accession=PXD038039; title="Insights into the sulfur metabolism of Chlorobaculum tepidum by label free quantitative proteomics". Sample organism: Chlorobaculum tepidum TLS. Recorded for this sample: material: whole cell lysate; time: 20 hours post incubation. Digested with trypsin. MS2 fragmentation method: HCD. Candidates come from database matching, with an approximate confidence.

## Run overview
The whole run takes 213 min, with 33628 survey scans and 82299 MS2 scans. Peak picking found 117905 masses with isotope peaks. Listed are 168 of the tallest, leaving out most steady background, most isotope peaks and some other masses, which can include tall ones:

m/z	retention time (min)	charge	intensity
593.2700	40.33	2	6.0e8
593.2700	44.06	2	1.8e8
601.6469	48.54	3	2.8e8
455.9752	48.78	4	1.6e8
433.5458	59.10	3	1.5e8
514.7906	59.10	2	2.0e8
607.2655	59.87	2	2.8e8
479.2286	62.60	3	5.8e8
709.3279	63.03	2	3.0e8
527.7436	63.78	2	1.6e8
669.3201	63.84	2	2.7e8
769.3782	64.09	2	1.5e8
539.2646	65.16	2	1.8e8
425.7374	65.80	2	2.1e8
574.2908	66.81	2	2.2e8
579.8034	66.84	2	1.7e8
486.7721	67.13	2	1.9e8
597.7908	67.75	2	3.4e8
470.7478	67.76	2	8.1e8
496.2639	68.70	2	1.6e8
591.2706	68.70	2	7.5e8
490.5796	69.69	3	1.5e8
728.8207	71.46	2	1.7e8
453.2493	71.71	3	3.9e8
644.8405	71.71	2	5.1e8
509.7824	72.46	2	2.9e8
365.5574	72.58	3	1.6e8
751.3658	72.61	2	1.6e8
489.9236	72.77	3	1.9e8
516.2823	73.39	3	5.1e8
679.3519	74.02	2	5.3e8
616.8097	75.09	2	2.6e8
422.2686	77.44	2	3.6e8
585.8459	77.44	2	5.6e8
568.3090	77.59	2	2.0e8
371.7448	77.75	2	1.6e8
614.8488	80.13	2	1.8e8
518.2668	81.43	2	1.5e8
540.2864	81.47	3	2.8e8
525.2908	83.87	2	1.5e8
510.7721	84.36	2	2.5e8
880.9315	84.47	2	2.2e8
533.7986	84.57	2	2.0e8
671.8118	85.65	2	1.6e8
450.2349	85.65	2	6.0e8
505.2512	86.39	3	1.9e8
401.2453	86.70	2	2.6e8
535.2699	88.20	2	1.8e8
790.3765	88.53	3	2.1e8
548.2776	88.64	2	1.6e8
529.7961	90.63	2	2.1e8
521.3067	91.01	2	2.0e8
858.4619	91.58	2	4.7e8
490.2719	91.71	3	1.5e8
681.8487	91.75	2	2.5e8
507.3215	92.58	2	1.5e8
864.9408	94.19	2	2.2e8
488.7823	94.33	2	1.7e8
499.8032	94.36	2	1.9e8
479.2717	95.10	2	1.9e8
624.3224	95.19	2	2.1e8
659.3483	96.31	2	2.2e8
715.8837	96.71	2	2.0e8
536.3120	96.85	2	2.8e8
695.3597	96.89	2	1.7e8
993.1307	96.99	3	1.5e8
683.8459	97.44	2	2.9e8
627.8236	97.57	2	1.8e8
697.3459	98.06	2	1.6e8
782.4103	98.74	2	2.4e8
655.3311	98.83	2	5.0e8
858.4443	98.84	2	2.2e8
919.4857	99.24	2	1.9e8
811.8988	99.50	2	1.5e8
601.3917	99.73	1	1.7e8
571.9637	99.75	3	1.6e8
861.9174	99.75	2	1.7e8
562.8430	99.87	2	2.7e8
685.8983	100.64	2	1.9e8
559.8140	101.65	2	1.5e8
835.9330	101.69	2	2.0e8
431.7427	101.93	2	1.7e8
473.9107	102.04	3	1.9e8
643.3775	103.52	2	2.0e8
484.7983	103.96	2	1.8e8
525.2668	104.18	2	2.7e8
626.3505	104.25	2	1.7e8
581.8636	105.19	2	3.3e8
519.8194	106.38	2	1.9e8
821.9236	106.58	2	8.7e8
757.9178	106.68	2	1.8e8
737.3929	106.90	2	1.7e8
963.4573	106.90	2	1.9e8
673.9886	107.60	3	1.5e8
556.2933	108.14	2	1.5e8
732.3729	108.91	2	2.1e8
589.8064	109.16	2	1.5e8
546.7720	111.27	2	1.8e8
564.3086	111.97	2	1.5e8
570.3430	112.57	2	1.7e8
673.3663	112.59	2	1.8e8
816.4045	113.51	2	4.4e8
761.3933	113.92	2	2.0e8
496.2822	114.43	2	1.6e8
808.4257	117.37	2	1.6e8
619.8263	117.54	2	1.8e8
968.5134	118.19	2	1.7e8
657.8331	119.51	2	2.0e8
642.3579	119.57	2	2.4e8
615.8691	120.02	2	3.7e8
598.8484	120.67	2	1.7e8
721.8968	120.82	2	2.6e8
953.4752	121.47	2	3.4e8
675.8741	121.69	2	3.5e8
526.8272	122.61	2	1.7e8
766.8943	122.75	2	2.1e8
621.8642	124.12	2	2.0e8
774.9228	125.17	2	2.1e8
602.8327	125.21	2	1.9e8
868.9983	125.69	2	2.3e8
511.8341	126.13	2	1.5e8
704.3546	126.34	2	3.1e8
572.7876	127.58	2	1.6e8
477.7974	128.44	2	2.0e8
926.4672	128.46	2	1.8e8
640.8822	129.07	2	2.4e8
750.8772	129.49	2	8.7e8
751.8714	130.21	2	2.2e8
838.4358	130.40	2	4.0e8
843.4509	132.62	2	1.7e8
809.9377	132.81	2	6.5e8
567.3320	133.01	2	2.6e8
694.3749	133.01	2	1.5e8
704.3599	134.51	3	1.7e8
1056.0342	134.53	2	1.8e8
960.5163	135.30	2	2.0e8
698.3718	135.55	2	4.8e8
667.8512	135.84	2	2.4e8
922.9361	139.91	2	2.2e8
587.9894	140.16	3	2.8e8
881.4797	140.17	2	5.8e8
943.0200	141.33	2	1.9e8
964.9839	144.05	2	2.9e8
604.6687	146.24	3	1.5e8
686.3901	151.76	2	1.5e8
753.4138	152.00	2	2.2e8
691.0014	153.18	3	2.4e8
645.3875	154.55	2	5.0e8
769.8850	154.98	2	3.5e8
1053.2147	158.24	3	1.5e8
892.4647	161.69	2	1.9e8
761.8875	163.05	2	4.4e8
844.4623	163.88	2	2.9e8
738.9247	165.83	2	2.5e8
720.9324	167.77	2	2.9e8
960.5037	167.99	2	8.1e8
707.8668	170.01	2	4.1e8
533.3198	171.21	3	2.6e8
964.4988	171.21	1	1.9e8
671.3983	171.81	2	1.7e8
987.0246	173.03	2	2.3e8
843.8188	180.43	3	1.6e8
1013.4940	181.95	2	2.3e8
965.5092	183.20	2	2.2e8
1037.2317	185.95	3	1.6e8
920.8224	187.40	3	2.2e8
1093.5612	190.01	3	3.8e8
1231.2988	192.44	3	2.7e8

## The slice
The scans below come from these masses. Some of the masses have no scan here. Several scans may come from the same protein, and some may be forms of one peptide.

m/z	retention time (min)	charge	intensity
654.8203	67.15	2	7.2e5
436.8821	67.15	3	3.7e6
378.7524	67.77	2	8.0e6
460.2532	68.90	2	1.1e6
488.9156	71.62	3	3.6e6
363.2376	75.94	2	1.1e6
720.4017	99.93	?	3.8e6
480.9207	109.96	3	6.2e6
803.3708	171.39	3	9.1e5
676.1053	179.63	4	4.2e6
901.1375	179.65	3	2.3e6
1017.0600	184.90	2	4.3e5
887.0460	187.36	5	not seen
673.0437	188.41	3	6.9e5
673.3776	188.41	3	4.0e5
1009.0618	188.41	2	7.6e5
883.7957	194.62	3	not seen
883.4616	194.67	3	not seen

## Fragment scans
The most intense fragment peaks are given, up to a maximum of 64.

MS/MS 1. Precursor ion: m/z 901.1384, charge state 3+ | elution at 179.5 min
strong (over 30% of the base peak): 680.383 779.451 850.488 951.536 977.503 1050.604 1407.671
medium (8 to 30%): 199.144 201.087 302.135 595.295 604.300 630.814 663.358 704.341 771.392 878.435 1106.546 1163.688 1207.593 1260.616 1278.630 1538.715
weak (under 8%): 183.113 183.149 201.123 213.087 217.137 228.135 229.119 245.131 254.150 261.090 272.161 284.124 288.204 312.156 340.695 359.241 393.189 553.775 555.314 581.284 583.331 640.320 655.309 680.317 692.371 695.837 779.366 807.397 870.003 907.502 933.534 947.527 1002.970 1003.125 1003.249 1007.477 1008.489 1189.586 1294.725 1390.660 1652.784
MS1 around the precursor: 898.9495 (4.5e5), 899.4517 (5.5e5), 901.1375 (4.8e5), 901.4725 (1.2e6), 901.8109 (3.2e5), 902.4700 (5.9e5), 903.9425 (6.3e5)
Shortlist: {"VVENLHDAVETAEMIVTAVPSHALR": "99%"}
Protein: Glycerol-3-phosphate dehydrogenase [NAD(P)+] (gpsA, Q8KG76)
Annotated peaks: 288.204 y2, 359.241 y3, 583.331 y5, 680.383 y6, 340.695 y6²⁺, 779.451 y7, 850.488 y8, 951.536 y9, 1050.604 y10, 1163.688 y11, 1294.725 y12, 199.144 b2, 555.314 b5, 692.371 b6, 807.397 b7, 878.435 b8, 977.503 b9, 1106.546 b10, 553.775 b10²⁺, 1207.593 b11, 604.300 b11²⁺, 1278.630 b12, 1407.671 b13, 704.341 b13²⁺, 1538.715 b14, 663.358 y6-NH3, 1189.586 b11-H2O, 595.295 b11-H2O²⁺, 1260.616 b12-H2O, 630.814 b12-H2O²⁺, 183.113 internal-VT-H2O, 201.087 internal-AE, 201.123 internal-VT, 217.137 internal-MI-CO, 228.135 internal-NL, 229.119 internal-VE, 245.131 internal-MI, 254.150 internal-VTA-H2O, 261.090 internal-EM, 272.161 internal-VTA, 284.124 internal-ETA-H2O, 302.135 internal-ETA, 393.189 internal-PSHA

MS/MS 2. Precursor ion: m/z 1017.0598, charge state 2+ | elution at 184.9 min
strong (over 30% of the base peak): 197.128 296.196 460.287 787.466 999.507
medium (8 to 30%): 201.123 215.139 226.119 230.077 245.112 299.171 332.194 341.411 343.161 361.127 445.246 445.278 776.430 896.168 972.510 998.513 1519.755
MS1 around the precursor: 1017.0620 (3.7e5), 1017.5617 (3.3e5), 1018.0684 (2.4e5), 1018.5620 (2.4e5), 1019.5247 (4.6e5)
Shortlist: {"ITVLGAGSWGTTLAM[Oxidation]LLANK": "60%", "none of these": "40%"}
Protein: Glycerol-3-phosphate dehydrogenase [NAD(P)+] (gpsA, Q8KG76), if the peptide is right
Annotated peaks: 332.194 y3, 445.278 y4, 776.430 y7, 215.139 b2, 197.128 b2-H2O, 296.196 b3-H2O, 299.171 internal-LAN, 445.246 internal-LAM[Oxidation]L

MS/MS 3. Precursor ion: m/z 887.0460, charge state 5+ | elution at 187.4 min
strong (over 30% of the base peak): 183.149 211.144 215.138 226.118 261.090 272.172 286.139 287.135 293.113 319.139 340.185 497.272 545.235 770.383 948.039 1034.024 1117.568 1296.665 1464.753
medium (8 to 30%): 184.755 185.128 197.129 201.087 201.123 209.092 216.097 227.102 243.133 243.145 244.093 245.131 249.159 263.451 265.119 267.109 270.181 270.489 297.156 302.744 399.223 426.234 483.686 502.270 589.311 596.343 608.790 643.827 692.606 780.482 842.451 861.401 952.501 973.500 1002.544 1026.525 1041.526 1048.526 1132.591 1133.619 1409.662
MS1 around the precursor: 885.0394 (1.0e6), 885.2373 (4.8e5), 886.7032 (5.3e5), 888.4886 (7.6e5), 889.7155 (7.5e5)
Shortlist: {"LGVEMPISQAVYEMLYENKPAPQAILELMERDPKPEHY at M+2": "60%", "none of these": "40%"}
Protein: Glycerol-3-phosphate dehydrogenase [NAD(P)+] (gpsA, Q8KG76), if the peptide is right
Annotated peaks: 319.139 y2, 545.235 y4, 770.383 y6, 1117.568 y19²⁺, 270.181 b3, 399.223 b4, 1026.525 b10, 286.139 internal-GVE, 287.135 internal-SQA, 297.156 internal-APQ, 426.234 internal-PISQ, 497.272 internal-PISQA, 589.311 internal-PKPEH, 596.343 internal-PISQAV

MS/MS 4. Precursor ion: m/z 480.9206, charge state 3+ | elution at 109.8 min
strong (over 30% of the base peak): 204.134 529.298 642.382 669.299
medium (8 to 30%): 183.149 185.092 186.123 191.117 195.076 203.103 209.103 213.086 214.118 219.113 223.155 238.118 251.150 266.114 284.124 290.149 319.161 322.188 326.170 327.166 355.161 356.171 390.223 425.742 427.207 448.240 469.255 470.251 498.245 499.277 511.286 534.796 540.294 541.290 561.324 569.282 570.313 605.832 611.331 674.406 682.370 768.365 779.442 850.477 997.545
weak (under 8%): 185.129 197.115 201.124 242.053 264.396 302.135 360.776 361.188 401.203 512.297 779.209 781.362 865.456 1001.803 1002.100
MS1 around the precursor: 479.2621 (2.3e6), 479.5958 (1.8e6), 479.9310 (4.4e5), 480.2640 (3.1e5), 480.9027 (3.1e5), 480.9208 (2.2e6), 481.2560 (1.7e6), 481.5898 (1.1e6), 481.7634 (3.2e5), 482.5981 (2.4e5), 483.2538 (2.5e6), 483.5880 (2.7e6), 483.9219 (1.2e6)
Shortlist: {"ETAAAFAHLPLDGK": "99%"}
Protein: Glycerol-3-phosphate dehydrogenase [NAD(P)+] (gpsA, Q8KG76)
Annotated peaks: 204.134 y2, 319.161 y3, 529.298 y5, 642.382 y6, 779.442 y7, 390.223 y7²⁺, 850.477 y8, 425.742 y8²⁺, 997.545 y9, 499.277 y9²⁺, 534.796 y10²⁺, 570.313 y11²⁺, 605.832 y12²⁺, 302.135 b3, 186.123 y2-H2O, 511.286 y5-H2O, 213.086 b2-H2O, 284.124 b3-H2O, 355.161 b4-H2O, 781.362 b8-H2O, 203.103 a2, 191.117 internal-AF-CO, 209.103 internal-AH, 214.118 internal-AAA, 219.113 internal-AF, 223.155 internal-HL-CO, 251.150 internal-HL, 290.149 internal-AAF, 322.188 internal-AHL, 326.170 internal-PLD, 356.171 internal-FAH, 361.188 internal-AAAF, 427.207 internal-AFAH, 469.255 internal-FAHL

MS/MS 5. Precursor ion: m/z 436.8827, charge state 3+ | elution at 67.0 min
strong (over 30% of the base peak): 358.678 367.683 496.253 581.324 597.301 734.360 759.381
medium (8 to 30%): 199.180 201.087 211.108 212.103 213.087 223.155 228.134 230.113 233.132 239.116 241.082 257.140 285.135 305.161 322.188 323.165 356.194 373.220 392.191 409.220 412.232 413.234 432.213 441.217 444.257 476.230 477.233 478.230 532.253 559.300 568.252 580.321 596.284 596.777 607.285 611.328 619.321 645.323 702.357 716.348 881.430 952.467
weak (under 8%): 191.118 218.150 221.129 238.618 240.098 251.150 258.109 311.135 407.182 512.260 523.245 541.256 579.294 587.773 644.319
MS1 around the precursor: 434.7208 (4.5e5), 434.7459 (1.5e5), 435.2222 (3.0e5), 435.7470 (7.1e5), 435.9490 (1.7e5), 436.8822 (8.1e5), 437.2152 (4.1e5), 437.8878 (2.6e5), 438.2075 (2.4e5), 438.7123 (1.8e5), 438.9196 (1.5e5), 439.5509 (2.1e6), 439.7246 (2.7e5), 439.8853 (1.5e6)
Shortlist: {"VQEAFHTSSFR": "99%"}
Protein: Glycerol-3-phosphate dehydrogenase [NAD(P)+] (gpsA, Q8KG76)
Annotated peaks: 322.188 y2, 409.220 y3, 496.253 y4, 597.301 y5, 734.360 y6, 367.683 y6²⁺, 881.430 y7, 441.217 y7²⁺, 952.467 y8, 541.256 y9²⁺, 228.134 b2, 305.161 y2-NH3, 392.191 y3-NH3, 579.294 y5-H2O, 716.348 y6-H2O, 358.678 y6-H2O²⁺, 432.213 y7-H2O²⁺, 532.253 y9-H2O²⁺, 596.284 y10-H2O²⁺, 596.777 y10-NH3²⁺, 211.108 b2-NH3, 201.087 internal-EA, 230.113 internal-QE-CO, 239.116 internal-HT, 240.098 internal-QE-H2O, 257.140 internal-FH-CO, 258.109 internal-QE, 285.135 internal-FH

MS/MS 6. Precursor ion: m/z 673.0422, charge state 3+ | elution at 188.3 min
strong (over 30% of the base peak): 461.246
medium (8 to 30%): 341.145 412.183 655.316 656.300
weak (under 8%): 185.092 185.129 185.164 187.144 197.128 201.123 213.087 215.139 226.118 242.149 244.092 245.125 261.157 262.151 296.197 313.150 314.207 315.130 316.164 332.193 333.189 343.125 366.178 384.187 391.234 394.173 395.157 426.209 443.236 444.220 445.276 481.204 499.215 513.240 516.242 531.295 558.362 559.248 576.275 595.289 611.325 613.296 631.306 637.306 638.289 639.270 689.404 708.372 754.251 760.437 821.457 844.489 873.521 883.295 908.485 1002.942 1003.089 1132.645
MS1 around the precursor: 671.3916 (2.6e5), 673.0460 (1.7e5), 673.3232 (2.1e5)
Shortlist: {"ITVLGAGSWGTTLAMLLANK": "90%"}
Protein: Glycerol-3-phosphate dehydrogenase [NAD(P)+] (gpsA, Q8KG76)
Annotated peaks: 261.157 y2, 332.193 y3, 445.276 y4, 558.362 y5, 689.404 y6, 760.437 y7, 873.521 y8, 1132.645 y11, 215.139 b2, 314.207 b3, 197.128 b2-H2O, 296.197 b3-H2O, 187.144 a2

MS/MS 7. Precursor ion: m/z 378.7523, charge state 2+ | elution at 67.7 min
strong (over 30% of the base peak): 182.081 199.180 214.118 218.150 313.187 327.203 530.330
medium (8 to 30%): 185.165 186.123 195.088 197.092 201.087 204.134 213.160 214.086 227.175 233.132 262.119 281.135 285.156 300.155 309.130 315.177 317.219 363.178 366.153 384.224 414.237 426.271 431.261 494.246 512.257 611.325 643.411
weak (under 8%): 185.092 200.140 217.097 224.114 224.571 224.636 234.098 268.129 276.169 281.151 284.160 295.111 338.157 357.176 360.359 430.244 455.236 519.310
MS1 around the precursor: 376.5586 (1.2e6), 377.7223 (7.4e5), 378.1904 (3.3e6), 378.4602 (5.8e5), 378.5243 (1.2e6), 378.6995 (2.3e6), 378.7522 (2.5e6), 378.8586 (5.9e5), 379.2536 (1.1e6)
Shortlist: {"IIVNVAK": "99%"}
Protein: Glycerol-3-phosphate dehydrogenase [NAD(P)+] (gpsA, Q8KG76)
Annotated peaks: 218.150 y2, 317.219 y3, 431.261 y4, 530.330 y5, 643.411 y6, 227.175 b2, 200.140 y2-H2O, 414.237 y4-NH3, 199.180 a2, 285.156 internal-NVA, 313.187 internal-VNV, 327.203 internal-IVN, 384.224 internal-VNVA, 426.271 internal-IVNV
Likely interfering peptide: GGFM[Oxidation]IVGGGHGK (3+), giving 204.134 y2, 262.119 b3, 455.236 y5, 512.257 y6, 611.325 y7

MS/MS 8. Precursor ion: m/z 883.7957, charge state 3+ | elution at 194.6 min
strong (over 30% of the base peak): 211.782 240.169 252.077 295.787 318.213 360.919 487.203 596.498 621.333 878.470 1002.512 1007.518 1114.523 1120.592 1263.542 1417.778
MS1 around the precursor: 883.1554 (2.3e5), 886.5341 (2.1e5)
Shortlist: {"QAAFQYGPTPGLPSLLESLGGFLER at M+1": "60%", "none of these": "40%"}
Protein: Aminotransferase, class I (CT0110, Q8KG58), if the peptide is right
Annotated peaks: 621.333 y5, 878.470 y8, 1007.518 y9, 1120.592 y10, 1417.778 y13

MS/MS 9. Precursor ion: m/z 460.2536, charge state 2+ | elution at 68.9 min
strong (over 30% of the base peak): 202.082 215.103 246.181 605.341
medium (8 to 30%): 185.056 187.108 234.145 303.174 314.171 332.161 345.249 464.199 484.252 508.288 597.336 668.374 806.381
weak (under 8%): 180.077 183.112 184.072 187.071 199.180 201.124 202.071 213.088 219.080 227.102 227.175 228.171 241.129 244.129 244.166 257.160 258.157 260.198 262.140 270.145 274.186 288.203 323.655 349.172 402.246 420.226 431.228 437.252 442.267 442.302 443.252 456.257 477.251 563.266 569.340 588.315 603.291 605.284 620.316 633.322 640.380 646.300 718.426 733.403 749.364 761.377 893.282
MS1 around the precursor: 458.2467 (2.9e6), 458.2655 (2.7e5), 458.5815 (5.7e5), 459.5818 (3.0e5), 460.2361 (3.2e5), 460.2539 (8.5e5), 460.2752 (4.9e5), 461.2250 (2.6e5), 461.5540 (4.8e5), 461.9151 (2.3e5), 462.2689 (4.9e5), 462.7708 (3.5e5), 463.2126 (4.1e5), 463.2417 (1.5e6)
Shortlist: {"SNLPAYVR": "99%"}
Protein: Aminotransferase, class I (CT0110, Q8KG58)
Annotated peaks: 274.186 y2, 437.252 y3, 508.288 y4, 605.341 y5, 303.174 y5²⁺, 718.426 y6, 202.082 b2, 257.160 y2-NH3, 420.226 y3-NH3, 588.315 y5-NH3, 184.072 b2-H2O, 185.056 b2-NH3, 332.161 internal-PAY, 431.228 internal-PAYV

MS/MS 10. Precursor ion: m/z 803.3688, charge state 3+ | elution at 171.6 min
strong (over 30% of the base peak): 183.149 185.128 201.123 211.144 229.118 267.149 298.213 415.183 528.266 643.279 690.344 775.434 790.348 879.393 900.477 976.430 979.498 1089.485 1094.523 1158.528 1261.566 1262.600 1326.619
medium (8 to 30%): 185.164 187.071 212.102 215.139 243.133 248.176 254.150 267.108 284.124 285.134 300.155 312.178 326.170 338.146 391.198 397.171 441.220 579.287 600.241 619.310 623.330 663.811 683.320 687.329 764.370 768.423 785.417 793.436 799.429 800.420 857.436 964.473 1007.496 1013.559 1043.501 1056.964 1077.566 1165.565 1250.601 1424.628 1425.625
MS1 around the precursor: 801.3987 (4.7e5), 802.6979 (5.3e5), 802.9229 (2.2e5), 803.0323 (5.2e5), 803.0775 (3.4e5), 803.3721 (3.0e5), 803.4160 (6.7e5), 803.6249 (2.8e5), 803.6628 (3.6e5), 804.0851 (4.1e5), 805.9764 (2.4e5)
Shortlist: {"DIPLLEDDAYGDLWFSDEHR at M+2": "90%"}
Protein: Aminotransferase, class I (CT0110, Q8KG58)
Annotated peaks: 312.178 y2, 441.220 y3, 643.279 y5, 790.348 y6, 976.430 y7, 1261.566 y10, 1424.628 y11, 1089.485 y18²⁺, 229.118 b2, 326.170 b3, 201.123 a2, 683.320 internal-PLLEDD, 1425.625 y11 M+1

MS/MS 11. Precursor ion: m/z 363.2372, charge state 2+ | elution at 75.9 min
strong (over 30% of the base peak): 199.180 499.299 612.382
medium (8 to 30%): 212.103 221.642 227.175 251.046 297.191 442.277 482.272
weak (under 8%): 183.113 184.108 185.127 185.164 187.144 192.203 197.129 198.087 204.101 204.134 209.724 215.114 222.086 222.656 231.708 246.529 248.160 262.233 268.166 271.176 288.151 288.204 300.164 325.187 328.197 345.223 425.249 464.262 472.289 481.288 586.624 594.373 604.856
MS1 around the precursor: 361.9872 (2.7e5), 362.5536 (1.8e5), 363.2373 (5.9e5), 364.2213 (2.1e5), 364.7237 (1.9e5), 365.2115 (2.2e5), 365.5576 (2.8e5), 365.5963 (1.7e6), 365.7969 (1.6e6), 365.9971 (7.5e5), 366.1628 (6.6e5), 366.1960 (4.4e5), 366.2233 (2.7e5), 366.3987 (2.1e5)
Shortlist: {"ILGPGLR": "99%"}
Protein: Aminotransferase, class I (CT0110, Q8KG58)
Annotated peaks: 288.204 y2, 345.223 y3, 442.277 y4, 221.642 y4²⁺, 499.299 y5, 612.382 y6, 227.175 b2, 271.176 y2-NH3, 328.197 y3-NH3, 425.249 y4-NH3, 482.272 y5-NH3, 199.180 a2, 212.103 internal-GPG, 268.166 internal-LGP, 325.187 internal-LGPG

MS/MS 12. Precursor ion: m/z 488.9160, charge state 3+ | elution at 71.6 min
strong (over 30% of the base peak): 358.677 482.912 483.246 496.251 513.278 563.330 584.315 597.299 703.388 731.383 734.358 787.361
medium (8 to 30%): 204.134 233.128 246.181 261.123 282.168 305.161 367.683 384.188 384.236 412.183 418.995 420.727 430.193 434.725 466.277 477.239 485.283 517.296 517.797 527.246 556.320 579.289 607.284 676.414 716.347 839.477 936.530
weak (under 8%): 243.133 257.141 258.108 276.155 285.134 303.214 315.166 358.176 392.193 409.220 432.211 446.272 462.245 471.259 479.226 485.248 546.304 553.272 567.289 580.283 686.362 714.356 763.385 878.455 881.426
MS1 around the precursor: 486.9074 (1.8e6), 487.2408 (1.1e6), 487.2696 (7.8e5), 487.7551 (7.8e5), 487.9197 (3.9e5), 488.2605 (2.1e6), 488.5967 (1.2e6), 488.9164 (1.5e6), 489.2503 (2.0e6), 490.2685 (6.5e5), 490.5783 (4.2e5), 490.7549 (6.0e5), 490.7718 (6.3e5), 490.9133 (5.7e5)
Compared with scan 5, this peptide measures about 156.10 Da heavier. Shared peaks include scan 5's y3, y4, y5, y6, y6²⁺ and y7. Shifted by that mass: scan 5's b2 to 384.236 (b3 here).
Shortlist: {"RVQEAFHTSSFR": "99%"}
Protein: Glycerol-3-phosphate dehydrogenase [NAD(P)+] (gpsA, Q8KG76)
Annotated peaks: 409.220 y3, 496.251 y4, 597.299 y5, 734.358 y6, 367.683 y6²⁺, 881.426 y7, 384.236 b3, 513.278 b4, 257.141 b4²⁺, 584.315 b5, 731.383 b6, 434.725 b7²⁺, 485.248 b8²⁺, 305.161 y2-NH3, 392.193 y3-NH3, 479.226 y4-NH3, 579.289 y5-H2O, 716.347 y6-H2O, 358.677 y6-H2O²⁺, 432.211 y7-H2O²⁺, 567.289 b5-NH3, 714.356 b6-NH3, 485.283 a4, 556.320 a5, 703.388 a6, 482.912 parent-H2O³⁺, 258.108 internal-QE, 285.134 internal-FH, 483.246 parent-H2O³⁺ M+1
Likely interfering peptide: KADDPPYLPYKR (3+), giving 303.214 y2, 315.166 b3, 430.193 b4, 466.277 y3, 527.246 b5, 563.330 y4, 676.414 y5, 787.361 b7, 839.477 y6, 936.530 y7

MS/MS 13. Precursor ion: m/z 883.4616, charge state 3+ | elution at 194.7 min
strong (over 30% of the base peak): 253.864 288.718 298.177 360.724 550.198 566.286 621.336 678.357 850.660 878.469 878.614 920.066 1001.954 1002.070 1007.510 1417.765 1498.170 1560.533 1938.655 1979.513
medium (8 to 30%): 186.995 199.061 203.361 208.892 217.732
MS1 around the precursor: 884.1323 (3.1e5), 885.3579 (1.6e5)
Shortlist: {"QAAFQYGPTPGLPSLLESLGGFLER": "60%", "none of these": "40%"}
Protein: Aminotransferase, class I (CT0110, Q8KG58), if the peptide is right
Annotated peaks: 621.336 y5, 678.357 y6, 878.469 y8, 1007.510 y9, 1417.765 y13, 298.177 internal-LPS

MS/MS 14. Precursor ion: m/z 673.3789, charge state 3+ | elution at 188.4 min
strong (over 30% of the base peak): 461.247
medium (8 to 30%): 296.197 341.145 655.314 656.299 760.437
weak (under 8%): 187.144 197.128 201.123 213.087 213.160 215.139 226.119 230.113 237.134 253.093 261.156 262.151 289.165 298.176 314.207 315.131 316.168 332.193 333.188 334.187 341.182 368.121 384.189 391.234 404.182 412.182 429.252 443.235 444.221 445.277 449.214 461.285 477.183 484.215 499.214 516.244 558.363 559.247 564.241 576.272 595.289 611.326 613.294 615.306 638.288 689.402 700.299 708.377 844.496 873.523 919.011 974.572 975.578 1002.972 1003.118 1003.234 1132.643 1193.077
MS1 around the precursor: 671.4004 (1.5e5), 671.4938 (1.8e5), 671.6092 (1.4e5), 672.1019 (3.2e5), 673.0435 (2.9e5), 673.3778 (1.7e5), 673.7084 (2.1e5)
Shortlist: {"ITVLGAGSWGTTLAMLLANK at M+1": "99%"}
Protein: Glycerol-3-phosphate dehydrogenase [NAD(P)+] (gpsA, Q8KG76)
Annotated peaks: 261.156 y2, 332.193 y3, 445.277 y4, 558.363 y5, 689.402 y6, 760.437 y7, 873.523 y8, 974.572 y9, 1132.643 y11, 215.139 b2, 314.207 b3, 197.128 b2-H2O, 296.197 b3-H2O, 187.144 a2, 316.168 internal-LAM, 429.252 internal-LAML, 975.578 y9 M+1

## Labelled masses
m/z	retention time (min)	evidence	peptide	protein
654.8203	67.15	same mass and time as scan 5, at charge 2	VQEAFHTSSFR	gpsA
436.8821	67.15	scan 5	VQEAFHTSSFR	gpsA
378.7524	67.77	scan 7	IIVNVAK	gpsA
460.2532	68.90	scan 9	SNLPAYVR	Aminotransferase, class I (Q8KG58)
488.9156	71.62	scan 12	RVQEAFHTSSFR	gpsA
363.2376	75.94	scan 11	ILGPGLR	Aminotransferase, class I (Q8KG58)
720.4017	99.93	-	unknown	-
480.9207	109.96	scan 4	ETAAAFAHLPLDGK	gpsA
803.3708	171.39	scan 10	DIPLLEDDAYGDLWFSDEHR at M+2	Aminotransferase, class I (Q8KG58)
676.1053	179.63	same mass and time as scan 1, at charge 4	VVENLHDAVETAEMIVTAVPSHALR	gpsA
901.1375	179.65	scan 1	VVENLHDAVETAEMIVTAVPSHALR	gpsA
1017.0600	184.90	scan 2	ITVLGAGSWGTTLAM[Oxidation]LLANK (uncertain)	gpsA, if the peptide is right
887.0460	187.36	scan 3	LGVEMPISQAVYEMLYENKPAPQAILELMERDPKPEHY at M+2 (uncertain)	gpsA, if the peptide is right
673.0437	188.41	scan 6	ITVLGAGSWGTTLAMLLANK	gpsA
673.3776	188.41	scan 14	ITVLGAGSWGTTLAMLLANK at M+1	gpsA
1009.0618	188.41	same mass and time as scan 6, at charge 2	ITVLGAGSWGTTLAMLLANK	gpsA
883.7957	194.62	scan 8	QAAFQYGPTPGLPSLLESLGGFLER at M+1 (uncertain)	Aminotransferase, class I (Q8KG58), if the peptide is right
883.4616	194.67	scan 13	QAAFQYGPTPGLPSLLESLGGFLER (uncertain)	Aminotransferase, class I (Q8KG58), if the peptide is right

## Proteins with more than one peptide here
- Scans 1, 4, 5, 6, 7, 12 and 14: 6 peptides of Glycerol-3-phosphate dehydrogenase [NAD(P)+] (gpsA, Q8KG76). These scans cover residues 3-22, 60-105 and 163-174 of its 333 residues. Scans 2 and 3 may belong here too.
- Scans 9, 10 and 11: 3 peptides of Aminotransferase, class I (CT0110, Q8KG58). These scans cover residues 196-215, 240-246 and 312-319 of its 397 residues. Scans 8 and 13 may belong here too.